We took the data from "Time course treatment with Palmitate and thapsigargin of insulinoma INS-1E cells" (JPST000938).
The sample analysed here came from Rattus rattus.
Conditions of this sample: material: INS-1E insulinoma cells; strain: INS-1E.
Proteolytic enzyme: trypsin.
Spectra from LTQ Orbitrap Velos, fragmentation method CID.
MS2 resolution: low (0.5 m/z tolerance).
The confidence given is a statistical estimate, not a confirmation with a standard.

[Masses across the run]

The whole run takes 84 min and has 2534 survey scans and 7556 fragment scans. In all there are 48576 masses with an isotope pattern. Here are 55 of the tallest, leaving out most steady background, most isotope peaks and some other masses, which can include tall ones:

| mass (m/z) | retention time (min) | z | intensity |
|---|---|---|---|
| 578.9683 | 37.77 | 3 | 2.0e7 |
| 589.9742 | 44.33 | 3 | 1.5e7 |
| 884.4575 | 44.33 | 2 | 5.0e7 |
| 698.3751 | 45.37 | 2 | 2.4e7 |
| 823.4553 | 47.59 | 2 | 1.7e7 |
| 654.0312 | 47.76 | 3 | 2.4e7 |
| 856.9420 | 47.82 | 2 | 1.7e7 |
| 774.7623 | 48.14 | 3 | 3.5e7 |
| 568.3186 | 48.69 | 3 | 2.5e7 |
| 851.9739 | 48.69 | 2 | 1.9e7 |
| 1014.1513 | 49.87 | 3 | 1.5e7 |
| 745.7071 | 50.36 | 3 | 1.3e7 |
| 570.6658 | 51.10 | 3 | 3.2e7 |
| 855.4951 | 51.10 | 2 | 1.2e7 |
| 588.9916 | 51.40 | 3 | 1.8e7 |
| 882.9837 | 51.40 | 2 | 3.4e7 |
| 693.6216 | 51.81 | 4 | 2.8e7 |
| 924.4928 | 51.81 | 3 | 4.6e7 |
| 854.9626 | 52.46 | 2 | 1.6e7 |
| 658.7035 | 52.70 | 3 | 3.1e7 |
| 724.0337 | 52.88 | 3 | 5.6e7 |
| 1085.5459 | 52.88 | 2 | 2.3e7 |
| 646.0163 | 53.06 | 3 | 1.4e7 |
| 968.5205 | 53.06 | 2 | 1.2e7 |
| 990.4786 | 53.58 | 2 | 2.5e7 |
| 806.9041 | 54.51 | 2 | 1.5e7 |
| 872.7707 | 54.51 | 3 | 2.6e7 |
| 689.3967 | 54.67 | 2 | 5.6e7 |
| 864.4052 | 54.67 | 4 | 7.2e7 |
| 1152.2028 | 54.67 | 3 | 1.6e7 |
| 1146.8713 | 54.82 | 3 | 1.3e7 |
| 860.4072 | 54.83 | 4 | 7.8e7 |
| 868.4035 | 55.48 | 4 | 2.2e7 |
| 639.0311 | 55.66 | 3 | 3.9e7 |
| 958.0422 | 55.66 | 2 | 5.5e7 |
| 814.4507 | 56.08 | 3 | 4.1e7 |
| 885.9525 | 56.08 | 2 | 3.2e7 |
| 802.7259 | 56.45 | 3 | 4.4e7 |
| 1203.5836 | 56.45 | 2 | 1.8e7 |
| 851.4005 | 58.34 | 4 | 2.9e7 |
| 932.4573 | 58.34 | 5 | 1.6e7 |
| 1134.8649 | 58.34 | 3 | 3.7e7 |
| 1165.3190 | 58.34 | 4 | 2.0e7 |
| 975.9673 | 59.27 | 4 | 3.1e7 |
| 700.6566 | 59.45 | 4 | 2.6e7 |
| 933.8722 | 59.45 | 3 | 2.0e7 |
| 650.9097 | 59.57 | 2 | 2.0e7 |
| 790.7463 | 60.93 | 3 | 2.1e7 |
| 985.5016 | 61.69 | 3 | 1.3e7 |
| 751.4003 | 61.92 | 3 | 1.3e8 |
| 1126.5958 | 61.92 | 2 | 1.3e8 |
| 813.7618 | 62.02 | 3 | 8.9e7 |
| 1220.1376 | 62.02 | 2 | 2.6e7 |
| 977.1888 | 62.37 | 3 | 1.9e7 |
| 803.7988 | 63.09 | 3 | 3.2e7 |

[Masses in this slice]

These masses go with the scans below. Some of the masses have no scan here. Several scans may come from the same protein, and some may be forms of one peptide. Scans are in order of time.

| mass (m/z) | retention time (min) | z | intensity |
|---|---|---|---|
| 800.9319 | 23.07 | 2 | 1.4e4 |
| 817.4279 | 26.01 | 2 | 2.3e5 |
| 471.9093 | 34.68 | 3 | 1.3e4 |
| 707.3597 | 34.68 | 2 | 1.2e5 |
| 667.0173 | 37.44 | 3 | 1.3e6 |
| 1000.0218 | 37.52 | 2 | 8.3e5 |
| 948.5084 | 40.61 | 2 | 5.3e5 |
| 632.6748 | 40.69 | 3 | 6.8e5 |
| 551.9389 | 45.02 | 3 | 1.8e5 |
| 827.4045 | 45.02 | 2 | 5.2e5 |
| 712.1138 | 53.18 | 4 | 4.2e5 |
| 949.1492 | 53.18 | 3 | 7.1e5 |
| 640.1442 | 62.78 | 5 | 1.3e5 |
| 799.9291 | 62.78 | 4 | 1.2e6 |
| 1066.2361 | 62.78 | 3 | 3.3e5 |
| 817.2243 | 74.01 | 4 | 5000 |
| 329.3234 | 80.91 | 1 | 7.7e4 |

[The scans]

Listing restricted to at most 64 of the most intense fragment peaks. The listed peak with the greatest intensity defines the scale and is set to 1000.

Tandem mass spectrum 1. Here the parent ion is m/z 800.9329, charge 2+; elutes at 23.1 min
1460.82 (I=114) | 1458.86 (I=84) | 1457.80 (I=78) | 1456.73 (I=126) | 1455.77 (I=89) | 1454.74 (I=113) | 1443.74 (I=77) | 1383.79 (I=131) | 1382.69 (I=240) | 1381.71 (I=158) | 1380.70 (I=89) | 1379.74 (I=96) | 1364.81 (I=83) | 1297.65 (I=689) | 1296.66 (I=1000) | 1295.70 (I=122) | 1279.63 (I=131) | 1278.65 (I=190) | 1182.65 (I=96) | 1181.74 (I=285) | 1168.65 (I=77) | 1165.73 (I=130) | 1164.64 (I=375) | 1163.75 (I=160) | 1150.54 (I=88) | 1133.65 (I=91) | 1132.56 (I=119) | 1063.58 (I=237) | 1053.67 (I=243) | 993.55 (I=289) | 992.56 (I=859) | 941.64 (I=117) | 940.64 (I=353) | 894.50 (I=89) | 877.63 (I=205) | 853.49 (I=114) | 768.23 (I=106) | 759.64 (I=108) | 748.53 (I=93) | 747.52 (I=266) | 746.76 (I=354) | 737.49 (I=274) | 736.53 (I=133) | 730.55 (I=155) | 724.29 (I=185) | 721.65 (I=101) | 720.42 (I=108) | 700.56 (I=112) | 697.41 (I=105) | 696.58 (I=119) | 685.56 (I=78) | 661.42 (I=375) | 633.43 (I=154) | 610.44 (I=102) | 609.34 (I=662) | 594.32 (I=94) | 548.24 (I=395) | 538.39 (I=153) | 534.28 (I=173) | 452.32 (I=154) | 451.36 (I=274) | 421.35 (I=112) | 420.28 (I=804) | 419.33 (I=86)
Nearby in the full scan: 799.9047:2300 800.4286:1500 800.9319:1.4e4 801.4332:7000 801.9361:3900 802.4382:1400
Assignment: [+304.2054]-DQLSEDASK[+304.2054]
Reliability: 0.99
Source protein: Secretogranin-2 (Scg2, P10362, Rattus norvegicus)
Fragment ions:
420.28 b1
421.35 b1 M+1
451.36 y1
538.39 y2
548.24 b2
609.34 y3
610.44 y3 M+1
633.43 a3
661.42 b3
724.29 y4
730.55 b4-H2O
853.49 y5
877.63 b5
940.64 y6
941.64 y6 M+1
992.56 b6
993.55 b6 M+1
1053.67 y7
1063.58 b7
1132.56 b8-H2O
1133.65 b8-H2O M+1
1150.54 b8
1163.75 y8-H2O
1164.64 y8-NH3
1165.73 y8-NH3 M+1
1181.74 y8
1182.65 y8 M+1

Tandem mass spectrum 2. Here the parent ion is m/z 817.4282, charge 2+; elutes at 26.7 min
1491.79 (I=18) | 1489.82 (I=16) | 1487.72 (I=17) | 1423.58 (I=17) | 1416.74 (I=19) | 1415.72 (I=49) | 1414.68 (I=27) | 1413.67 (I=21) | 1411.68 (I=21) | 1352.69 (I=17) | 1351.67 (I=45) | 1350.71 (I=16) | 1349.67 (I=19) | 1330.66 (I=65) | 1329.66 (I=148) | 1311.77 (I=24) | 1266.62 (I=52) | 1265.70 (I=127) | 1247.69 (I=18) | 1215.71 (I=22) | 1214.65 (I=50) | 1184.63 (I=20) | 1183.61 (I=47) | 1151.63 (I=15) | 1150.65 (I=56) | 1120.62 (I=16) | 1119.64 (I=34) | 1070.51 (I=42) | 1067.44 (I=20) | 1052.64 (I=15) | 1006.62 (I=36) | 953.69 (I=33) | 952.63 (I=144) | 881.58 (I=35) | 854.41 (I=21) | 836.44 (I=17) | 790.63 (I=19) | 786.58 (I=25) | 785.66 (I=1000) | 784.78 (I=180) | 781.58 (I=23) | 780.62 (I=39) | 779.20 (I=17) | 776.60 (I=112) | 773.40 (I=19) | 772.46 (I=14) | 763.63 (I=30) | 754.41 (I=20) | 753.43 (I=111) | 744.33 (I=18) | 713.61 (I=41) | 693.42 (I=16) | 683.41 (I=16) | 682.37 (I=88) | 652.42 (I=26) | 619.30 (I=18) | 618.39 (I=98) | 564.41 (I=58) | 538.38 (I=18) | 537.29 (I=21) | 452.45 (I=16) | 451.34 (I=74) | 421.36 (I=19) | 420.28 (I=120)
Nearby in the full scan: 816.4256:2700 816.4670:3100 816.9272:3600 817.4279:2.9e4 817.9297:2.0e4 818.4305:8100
Assignment: [+304.2054]-DM[+15.9949]DATSELK[+304.2054]
Reliability: 0.99
Source protein: ER membrane protein complex subunit 5 (Mmgt1, B5DF51, Rattus norvegicus)
Fragment ions:
420.28 b1
421.36 b1 M+1
451.34 y1
452.45 y1 M+1
564.41 y2
682.37 b3
683.41 b3 M+1
753.43 b4
754.41 b4 M+1
763.63 y4-NH3
780.62 y4
781.58 y4 M+1
854.41 b5
881.58 y5
952.63 y6
953.69 y6 M+1
1070.51 b7
1183.61 b8
1184.63 b8 M+1
1214.65 y8
1215.71 y8 M+1

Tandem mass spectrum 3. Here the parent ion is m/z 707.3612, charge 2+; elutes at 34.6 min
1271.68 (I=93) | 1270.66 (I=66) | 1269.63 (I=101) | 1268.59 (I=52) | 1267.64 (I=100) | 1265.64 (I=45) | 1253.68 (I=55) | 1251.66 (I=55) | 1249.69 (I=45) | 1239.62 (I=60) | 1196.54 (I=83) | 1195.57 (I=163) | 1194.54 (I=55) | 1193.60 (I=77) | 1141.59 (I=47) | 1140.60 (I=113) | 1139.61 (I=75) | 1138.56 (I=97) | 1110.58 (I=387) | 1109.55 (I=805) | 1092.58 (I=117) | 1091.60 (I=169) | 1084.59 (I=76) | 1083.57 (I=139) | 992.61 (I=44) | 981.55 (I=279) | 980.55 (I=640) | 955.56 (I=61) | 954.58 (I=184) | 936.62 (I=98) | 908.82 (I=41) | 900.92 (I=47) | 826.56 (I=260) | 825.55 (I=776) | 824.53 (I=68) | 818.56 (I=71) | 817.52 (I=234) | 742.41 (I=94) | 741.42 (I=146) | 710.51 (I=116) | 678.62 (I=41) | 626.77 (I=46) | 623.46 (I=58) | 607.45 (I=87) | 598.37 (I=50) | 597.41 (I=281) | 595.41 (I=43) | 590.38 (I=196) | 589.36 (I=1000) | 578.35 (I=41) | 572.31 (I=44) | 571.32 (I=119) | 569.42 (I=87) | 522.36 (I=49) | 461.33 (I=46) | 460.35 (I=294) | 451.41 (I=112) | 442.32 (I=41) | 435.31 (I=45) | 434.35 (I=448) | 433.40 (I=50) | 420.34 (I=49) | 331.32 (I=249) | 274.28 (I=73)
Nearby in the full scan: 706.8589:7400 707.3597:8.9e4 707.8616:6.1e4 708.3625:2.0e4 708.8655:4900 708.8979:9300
Assignment: [+304.2054]-EYIDEEGVR
Reliability: 0.99
Source protein: Sin3A associated protein 130 (Sap130, A0ABK0MAF5, Rattus norvegicus)
Fragment ions:
274.28 y2
331.32 y3
434.35 b1
435.31 b1 M+1
442.32 y4-H2O
460.35 y4
461.33 y4 M+1
569.42 a2
571.32 y5-H2O
589.36 y5
590.38 y5 M+1
597.41 b2
598.37 b2 M+1
710.51 b3
817.52 y7
818.56 y7 M+1
825.55 b4
826.56 b4 M+1
936.62 b5-H2O
954.58 b5
955.56 b5 M+1
980.55 y8
981.55 y8 M+1
1083.57 b6
1084.59 b6 M+1
1140.60 b7
1141.59 b7 M+1
1239.62 b8

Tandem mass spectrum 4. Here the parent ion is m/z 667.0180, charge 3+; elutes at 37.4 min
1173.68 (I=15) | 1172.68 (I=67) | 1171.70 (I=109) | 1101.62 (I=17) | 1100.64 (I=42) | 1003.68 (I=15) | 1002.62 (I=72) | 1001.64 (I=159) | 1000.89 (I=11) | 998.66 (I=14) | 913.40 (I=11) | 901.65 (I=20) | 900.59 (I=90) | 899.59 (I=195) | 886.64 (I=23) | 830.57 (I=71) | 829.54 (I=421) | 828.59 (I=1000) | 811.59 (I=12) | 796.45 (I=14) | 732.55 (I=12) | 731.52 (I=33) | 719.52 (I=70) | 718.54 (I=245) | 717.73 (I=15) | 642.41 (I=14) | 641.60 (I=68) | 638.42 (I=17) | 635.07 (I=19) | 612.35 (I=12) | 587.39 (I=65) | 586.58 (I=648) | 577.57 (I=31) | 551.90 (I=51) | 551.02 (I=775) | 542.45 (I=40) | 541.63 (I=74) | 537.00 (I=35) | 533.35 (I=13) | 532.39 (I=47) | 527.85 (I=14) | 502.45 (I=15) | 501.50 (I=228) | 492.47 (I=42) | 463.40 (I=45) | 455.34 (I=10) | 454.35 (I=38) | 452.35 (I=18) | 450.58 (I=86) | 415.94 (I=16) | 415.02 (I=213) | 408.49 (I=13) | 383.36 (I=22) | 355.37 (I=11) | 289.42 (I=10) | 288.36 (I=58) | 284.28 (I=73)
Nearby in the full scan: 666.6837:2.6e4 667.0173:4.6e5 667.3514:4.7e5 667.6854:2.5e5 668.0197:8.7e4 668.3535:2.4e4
Assignment: [+304.2054]-SASPAPADVAPAQEDLR
Reliability: 0.99
Source protein: Ras GTPase-activating protein-binding protein 1 (G3bp1, D3ZYS7, Rattus norvegicus)
Fragment ions:
288.36 y2
415.02 y7(2+)
450.58 y8(2+)
463.40 b2
492.47 b8-H2O(2+)
501.50 b8(2+)
551.02 b9(2+)
577.57 b10-H2O(2+)
586.58 b10(2+)
641.60 y12(2+)
718.54 b5
719.52 b5 M+1
731.52 y6
732.55 y6 M+1
828.59 y7
829.54 y7 M+1
886.64 b7
899.59 y8
900.59 y8 M+1
998.66 y9
1001.64 b8
1002.62 b8 M+1
1100.64 b9
1101.62 b9 M+1
1171.70 b10
1172.68 b10 M+1

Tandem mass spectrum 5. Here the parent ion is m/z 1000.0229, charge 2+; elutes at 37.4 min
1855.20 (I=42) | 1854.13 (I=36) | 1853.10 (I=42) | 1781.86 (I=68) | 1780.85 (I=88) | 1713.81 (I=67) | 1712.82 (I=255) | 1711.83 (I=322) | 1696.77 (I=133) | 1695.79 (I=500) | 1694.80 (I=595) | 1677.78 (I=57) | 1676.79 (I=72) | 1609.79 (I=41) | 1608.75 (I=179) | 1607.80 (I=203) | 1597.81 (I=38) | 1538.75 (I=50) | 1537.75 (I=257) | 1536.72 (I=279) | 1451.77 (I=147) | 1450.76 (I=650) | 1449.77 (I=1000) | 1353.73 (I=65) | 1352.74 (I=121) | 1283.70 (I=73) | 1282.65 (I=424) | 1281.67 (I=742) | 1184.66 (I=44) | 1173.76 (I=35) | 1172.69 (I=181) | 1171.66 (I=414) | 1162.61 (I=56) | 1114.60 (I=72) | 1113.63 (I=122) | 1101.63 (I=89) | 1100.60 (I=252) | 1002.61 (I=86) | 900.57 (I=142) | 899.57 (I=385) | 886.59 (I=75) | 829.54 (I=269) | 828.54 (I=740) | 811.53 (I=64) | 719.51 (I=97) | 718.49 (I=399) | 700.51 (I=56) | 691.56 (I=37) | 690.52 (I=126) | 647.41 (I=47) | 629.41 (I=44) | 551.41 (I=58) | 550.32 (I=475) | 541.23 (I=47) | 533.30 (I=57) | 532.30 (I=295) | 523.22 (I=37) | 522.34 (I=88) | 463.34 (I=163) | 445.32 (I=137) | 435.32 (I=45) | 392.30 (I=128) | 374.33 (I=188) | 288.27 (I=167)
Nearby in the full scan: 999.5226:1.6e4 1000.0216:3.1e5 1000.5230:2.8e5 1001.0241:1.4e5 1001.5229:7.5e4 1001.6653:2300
The same neutral mass as scan 4, at another charge and at about the same time. Shared peaks include scan 4's b2, b5, b7, b9, b10, y2, y7 and y8.
Assignment: [+304.2054]-SASPAPADVAPAQEDLR
Reliability: 0.99
Source protein: Ras GTPase-activating protein-binding protein 1 (G3bp1, D3ZYS7, Rattus norvegicus)
Fragment ions:
288.27 y2
392.30 b1
435.32 a2
445.32 b2-H2O
463.34 b2
522.34 a3
532.30 y4 or b3-H2O
550.32 b3
551.41 b3 M+1
629.41 b4-H2O
647.41 b4
690.52 a5
700.51 b5-H2O
718.49 b5
719.51 b5 M+1
811.53 y7-NH3
828.54 y7
829.54 y7 M+1
886.59 b7
899.57 y8
900.57 y8 M+1
1100.60 b9
1101.63 b9 M+1
1113.63 y10
1114.60 y10 M+1
1171.66 b10
1172.69 b10 M+1
1184.66 y11
1281.67 y12
1282.65 y12 M+1
1352.74 y13
1353.73 y13 M+1
1449.77 y14
1450.76 y14 M+1
1536.72 y15
1537.75 y15 M+1
1607.80 y16
1608.75 y16 M+1
1694.80 b15-NH3
1695.79 b15-NH3 M+1
1711.83 b15
1712.82 b15 M+1

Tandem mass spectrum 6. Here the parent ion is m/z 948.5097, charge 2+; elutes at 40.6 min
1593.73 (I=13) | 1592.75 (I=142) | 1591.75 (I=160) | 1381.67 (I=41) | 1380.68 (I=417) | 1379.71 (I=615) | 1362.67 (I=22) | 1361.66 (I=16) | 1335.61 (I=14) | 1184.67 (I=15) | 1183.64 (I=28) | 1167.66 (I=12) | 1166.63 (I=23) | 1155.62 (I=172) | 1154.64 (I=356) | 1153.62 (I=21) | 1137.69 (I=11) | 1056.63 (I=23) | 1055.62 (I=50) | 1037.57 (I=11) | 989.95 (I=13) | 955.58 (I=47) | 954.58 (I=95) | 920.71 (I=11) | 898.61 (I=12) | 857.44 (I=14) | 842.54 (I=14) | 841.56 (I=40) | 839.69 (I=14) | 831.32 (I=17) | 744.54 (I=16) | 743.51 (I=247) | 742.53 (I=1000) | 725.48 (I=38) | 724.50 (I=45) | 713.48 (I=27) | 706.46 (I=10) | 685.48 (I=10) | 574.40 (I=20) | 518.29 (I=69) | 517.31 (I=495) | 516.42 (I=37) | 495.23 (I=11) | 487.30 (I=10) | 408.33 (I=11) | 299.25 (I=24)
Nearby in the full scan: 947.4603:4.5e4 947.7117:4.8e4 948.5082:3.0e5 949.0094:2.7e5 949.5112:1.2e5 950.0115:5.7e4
Assignment: [+304.2054]-PDPVQTPDPASAQLR
Reliability: 0.99
Source protein: Acyl-CoA (8-3)-desaturase (Fads1, Q920R3, Rattus norvegicus)
Fragment ions:
517.31 b2
518.29 b2 M+1
574.40 y5
713.48 b4
724.50 y7-H2O
742.53 y7
743.51 y7 M+1
841.56 b5
842.54 b5 M+1
954.58 y9
955.58 y9 M+1
1037.57 y10-H2O
1055.62 y10
1056.63 y10 M+1
1154.64 b8
1155.62 b8 M+1
1166.63 y11-NH3
1167.66 y11-NH3 M+1
1183.64 y11
1184.67 y11 M+1
1362.67 y13-NH3
1379.71 y13
1380.68 y13 M+1
1591.75 b13-NH3
1592.75 b13-NH3 M+1

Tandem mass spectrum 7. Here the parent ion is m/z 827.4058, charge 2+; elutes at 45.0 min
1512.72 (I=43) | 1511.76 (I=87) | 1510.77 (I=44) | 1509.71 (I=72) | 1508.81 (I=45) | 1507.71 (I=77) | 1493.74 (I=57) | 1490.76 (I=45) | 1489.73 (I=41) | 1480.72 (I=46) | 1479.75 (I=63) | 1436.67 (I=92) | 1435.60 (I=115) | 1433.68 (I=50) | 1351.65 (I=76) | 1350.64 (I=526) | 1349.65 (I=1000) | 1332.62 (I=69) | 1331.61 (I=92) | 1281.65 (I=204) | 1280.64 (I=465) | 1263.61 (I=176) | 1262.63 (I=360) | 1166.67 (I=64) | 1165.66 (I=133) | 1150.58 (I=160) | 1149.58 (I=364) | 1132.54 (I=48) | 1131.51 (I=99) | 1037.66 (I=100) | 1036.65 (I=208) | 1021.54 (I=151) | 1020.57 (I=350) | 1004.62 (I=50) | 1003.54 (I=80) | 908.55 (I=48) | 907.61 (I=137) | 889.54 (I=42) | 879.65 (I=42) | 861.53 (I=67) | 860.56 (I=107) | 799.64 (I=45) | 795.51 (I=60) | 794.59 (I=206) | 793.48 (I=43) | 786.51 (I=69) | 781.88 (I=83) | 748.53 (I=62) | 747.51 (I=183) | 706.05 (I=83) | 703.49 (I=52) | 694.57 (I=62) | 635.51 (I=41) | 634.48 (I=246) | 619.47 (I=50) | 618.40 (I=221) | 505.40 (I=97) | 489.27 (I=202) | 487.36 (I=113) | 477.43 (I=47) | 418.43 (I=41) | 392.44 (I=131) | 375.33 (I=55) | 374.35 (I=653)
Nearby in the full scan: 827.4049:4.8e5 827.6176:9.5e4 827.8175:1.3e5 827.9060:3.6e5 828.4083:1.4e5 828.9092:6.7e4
Assignment: [+304.2054]-SIEC[+57.0215]LEEDAQR
Reliability: 0.99
Source protein: E1A-binding protein p400 (Ep400, A0A0G2JU09, Rattus norvegicus)
Fragment ions:
374.35 y3
375.33 y3 M+1
392.44 b1
477.43 a2
487.36 b2-H2O
489.27 y4
505.40 b2
618.40 y5
619.47 y5 M+1
634.48 b3
635.51 b3 M+1
747.51 y6
748.53 y6 M+1
794.59 b4
795.51 b4 M+1
860.56 y7
861.53 y7 M+1
879.65 a5
889.54 b5-H2O
907.61 b5
908.55 b5 M+1
1003.54 y8-NH3
1004.62 y8-NH3 M+1
1020.57 y8
1021.54 y8 M+1
1036.65 b6
1037.66 b6 M+1
1131.51 y9-H2O
1149.58 y9
1150.58 y9 M+1
1165.66 b7
1166.67 b7 M+1
1262.63 y10
1263.61 y10 M+1
1280.64 b8
1281.65 b8 M+1
1479.75 b10
1480.72 b10 M+1

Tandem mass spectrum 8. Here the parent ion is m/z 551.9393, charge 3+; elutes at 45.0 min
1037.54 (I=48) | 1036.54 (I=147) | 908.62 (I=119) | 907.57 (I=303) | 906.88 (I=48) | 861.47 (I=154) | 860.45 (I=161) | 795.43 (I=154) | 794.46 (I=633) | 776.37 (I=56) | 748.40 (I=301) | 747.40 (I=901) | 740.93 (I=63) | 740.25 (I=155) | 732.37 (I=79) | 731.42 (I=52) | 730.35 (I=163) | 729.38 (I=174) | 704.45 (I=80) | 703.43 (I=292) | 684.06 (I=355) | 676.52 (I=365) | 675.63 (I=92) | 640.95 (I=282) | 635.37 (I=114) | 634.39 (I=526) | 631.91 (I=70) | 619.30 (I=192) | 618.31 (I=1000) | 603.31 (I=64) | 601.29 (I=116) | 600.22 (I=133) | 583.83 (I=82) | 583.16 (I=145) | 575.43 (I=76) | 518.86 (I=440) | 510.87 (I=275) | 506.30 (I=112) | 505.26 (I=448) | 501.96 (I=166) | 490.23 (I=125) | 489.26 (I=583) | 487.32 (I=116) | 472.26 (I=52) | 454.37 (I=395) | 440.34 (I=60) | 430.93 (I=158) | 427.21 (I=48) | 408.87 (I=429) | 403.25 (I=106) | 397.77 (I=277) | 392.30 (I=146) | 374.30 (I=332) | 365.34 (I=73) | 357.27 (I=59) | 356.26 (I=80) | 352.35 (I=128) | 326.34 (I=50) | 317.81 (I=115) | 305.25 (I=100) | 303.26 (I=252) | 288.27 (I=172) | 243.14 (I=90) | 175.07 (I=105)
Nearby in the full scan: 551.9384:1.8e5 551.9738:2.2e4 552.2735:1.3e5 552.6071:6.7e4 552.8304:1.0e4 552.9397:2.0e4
Same neutral mass as scan 7, at another charge and at about the same time. Shared peaks include that scan's b4, b5, b6, y3, y4, y5, y6 and y7.
Assignment: [+304.2054]-SIEC[+57.0215]LEEDAQR
Reliability: 0.99
Source protein: E1A-binding protein p400 (Ep400, A0A0G2JU09, Rattus norvegicus)
Fragment ions:
175.07 y1
303.26 y2
356.26 y3-H2O
365.34 y6-H2O(2+)
374.30 y3
392.30 b1
430.93 y7(2+)
454.37 b5(2+)
472.26 y4-NH3
487.32 b2-H2O
489.26 y4
490.23 y4 M+1
501.96 y8-H2O(2+)
505.26 b2
506.30 b2 M+1
510.87 y8(2+)
518.86 b6(2+)
575.43 y9(2+)
618.31 y5
619.30 y5 M+1
634.39 b3
635.37 b3 M+1
640.95 b8(2+)
676.52 b9(2+)
729.38 y6-H2O
740.25 b10(2+)
747.40 y6
748.40 y6 M+1
776.37 b4-H2O
794.46 b4
795.43 b4 M+1
860.45 y7
907.57 b5
908.62 b5 M+1
1036.54 b6
1037.54 b6 M+1

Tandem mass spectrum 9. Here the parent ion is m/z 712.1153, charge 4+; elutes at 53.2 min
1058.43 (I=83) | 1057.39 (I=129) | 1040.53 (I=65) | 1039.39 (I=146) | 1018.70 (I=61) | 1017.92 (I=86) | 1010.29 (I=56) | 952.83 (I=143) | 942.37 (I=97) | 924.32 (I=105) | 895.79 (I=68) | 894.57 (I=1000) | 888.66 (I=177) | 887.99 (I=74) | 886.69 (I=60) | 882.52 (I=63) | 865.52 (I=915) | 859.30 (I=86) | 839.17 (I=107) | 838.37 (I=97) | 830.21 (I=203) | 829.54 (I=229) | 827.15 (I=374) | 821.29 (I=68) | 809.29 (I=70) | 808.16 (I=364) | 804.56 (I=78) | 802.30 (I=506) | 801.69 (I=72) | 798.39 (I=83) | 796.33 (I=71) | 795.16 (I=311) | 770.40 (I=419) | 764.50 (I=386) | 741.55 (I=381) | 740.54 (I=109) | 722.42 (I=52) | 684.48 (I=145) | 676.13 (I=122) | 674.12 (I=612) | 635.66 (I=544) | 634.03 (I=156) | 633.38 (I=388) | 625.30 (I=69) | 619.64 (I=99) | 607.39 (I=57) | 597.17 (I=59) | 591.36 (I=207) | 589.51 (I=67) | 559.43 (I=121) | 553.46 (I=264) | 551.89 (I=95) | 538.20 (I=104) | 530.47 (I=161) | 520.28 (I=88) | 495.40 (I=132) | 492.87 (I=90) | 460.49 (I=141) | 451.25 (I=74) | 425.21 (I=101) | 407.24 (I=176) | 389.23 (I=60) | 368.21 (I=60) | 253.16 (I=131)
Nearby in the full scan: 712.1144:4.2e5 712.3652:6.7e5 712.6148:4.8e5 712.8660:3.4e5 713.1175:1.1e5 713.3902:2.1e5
Assignment: [+304.2054]-HK[+304.2054]DLYLPLSLDDSDSLGDSM[+15.9949]
Reliability: 0.99
Source protein: Neuronal migration protein doublecortin (Dcx, Q9ESI7, Rattus norvegicus)
Fragment ions:
253.16 y2
368.21 y3
425.21 y4
495.40 b3(2+)
520.28 y5-H2O or y10-H2O(2+)
538.20 y5
551.89 b4(2+)
625.30 y6
633.38 b5(2+)
635.66 b11(3+)
674.12 b12(3+)
770.40 b15(3+)
795.16 b8(2+)
808.16 b16(3+)
827.15 y8 or b17(3+)
865.52 b18(3+)
894.57 b19(3+) or b10(2+)
924.32 y9-H2O
942.37 y9
952.83 b11(2+)
1010.29 b12(2+)
1057.39 y10
1058.43 y10 M+1

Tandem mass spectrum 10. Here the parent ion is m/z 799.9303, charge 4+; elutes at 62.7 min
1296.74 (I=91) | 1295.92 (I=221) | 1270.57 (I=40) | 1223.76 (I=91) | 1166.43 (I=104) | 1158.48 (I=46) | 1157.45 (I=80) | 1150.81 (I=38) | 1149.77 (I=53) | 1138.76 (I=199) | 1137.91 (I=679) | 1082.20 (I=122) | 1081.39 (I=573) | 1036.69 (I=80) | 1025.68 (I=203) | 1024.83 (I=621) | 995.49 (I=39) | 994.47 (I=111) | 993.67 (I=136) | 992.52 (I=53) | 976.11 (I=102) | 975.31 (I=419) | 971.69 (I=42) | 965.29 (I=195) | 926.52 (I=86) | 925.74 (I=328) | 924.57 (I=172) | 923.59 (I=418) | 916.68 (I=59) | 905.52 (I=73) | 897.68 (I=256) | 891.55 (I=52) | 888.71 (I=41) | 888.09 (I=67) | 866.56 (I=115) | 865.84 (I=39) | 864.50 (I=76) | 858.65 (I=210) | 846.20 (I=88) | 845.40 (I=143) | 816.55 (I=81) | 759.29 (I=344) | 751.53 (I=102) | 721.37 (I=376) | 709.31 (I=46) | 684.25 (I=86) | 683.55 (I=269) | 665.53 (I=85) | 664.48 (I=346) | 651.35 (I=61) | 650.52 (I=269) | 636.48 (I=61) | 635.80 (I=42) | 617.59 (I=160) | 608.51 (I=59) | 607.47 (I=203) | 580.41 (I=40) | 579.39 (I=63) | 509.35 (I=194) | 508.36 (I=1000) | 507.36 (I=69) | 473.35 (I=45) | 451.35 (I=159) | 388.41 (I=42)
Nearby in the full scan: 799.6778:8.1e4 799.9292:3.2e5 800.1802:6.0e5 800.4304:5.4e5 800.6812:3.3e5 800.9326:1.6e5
Assignment: [+42.0106]-GTRDDEYDYLFK[+304.2054]VVLIGDSGVGK[+304.2054]
Reliability: 0.99
Source protein: Ras-related protein Rab-11A (Rab11a, P62494, Rattus norvegicus) (or a close relative)
Fragment ions:
451.35 y1
508.36 y2
509.35 y2 M+1
579.39 b9(2+)
607.47 y3
608.51 y3 M+1
617.59 b12(3+)
635.80 b10(2+)
650.52 b13(3+)
664.48 y4
665.53 y4 M+1
683.55 b14(3+)
709.31 b11(2+)
721.37 b15(3+)
751.53 y5
845.40 b19(3+)
866.56 y6
905.52 y7-H2O
923.59 y7
924.57 y7 M+1
925.74 b12(2+)
975.31 b13(2+)
1024.83 b14(2+)
1036.69 y8
1081.39 b15(2+)
1137.91 b16(2+)
1149.77 y9
1157.45 b9
1158.48 b9 M+1
1166.43 b17(2+)
1223.76 b18(2+)
1270.57 b10
1295.92 b20(2+)

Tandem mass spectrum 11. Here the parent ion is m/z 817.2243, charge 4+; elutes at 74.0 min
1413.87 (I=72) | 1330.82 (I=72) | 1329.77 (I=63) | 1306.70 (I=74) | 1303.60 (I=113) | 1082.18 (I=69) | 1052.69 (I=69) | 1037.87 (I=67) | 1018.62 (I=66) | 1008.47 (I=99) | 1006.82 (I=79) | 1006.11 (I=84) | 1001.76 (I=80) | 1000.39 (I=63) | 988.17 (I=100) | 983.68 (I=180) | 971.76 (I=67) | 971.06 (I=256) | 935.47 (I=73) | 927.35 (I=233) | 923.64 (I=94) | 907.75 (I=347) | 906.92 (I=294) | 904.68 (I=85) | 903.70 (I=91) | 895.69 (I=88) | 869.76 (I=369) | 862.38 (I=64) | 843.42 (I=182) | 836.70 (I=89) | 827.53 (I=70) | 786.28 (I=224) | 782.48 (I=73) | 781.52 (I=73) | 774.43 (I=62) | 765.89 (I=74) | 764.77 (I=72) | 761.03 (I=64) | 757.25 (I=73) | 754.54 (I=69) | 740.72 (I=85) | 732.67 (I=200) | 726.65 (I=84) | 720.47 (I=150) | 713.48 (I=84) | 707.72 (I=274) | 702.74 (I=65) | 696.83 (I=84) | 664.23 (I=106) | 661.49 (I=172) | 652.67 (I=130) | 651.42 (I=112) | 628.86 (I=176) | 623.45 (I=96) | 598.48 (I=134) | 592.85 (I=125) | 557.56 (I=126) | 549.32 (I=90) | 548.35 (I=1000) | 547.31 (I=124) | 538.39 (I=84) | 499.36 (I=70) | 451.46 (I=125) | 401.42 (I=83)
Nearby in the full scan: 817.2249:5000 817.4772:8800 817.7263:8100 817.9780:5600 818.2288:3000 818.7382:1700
Assignment: [+304.2054]-EIPQLLDAAASPLIAEQEVLQALPK[+304.2054]
Reliability: 0.90
Source protein: Neutral cholesterol ester hydrolase 1 (Nceh1, B2GV54, Rattus norvegicus)
Fragment ions:
451.46 y1
547.31 b2
548.35 y2
549.32 y2 M+1
557.56 b7(2+)
661.49 y3
732.67 y4
754.54 b4-H2O
895.69 b15-H2O(2+)
927.35 y14(2+)
971.06 y15(2+)
1006.11 y16(2+)
1303.60 b22(2+) or y22-NH3(2+)
1329.77 y9
1413.87 b11

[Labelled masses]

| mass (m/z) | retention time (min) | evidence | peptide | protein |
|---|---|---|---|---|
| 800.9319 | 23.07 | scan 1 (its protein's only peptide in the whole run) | [+304.2054]-DQLSEDASK[+304.2054] | Scg2 (rests on one peptide) |
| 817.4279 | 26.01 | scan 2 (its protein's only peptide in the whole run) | [+304.2054]-DM[+15.9949]DATSELK[+304.2054] | Mmgt1 (rests on one peptide) |
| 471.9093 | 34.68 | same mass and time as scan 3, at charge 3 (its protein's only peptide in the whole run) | [+304.2054]-EYIDEEGVR | Sap130 (rests on one peptide) |
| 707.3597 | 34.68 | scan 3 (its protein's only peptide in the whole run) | [+304.2054]-EYIDEEGVR | Sap130 (rests on one peptide) |
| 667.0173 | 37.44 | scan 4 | [+304.2054]-SASPAPADVAPAQEDLR | G3bp1 |
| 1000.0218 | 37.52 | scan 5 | [+304.2054]-SASPAPADVAPAQEDLR | G3bp1 |
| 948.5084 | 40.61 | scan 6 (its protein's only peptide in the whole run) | [+304.2054]-PDPVQTPDPASAQLR | Fads1 (rests on one peptide) |
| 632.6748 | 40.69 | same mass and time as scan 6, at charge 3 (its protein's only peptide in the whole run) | [+304.2054]-PDPVQTPDPASAQLR | Fads1 (rests on one peptide) |
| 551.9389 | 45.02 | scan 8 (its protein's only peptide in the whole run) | [+304.2054]-SIEC[+57.0215]LEEDAQR | Ep400 (rests on one peptide) |
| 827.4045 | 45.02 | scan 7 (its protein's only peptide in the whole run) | [+304.2054]-SIEC[+57.0215]LEEDAQR | Ep400 (rests on one peptide) |
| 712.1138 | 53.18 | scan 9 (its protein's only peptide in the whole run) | [+304.2054]-HK[+304.2054]DLYLPLSLDDSDSLGDSM[+15.9949] | Dcx (rests on one peptide) |
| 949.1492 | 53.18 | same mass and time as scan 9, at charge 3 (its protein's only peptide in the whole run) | [+304.2054]-HK[+304.2054]DLYLPLSLDDSDSLGDSM[+15.9949] | Dcx (rests on one peptide) |
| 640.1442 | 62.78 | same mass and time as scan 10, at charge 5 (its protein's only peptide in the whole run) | [+42.0106]-GTRDDEYDYLFK[+304.2054]VVLIGDSGVGK[+304.2054] | Rab11a (or a close relative) (rests on one peptide) |
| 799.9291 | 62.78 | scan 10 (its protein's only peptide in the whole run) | [+42.0106]-GTRDDEYDYLFK[+304.2054]VVLIGDSGVGK[+304.2054] | Rab11a (or a close relative) (rests on one peptide) |
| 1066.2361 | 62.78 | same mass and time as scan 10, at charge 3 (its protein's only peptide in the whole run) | [+42.0106]-GTRDDEYDYLFK[+304.2054]VVLIGDSGVGK[+304.2054] | Rab11a (or a close relative) (rests on one peptide) |
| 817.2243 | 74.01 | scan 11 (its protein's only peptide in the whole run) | [+304.2054]-EIPQLLDAAASPLIAEQEVLQALPK[+304.2054] | Nceh1 (rests on one peptide) |
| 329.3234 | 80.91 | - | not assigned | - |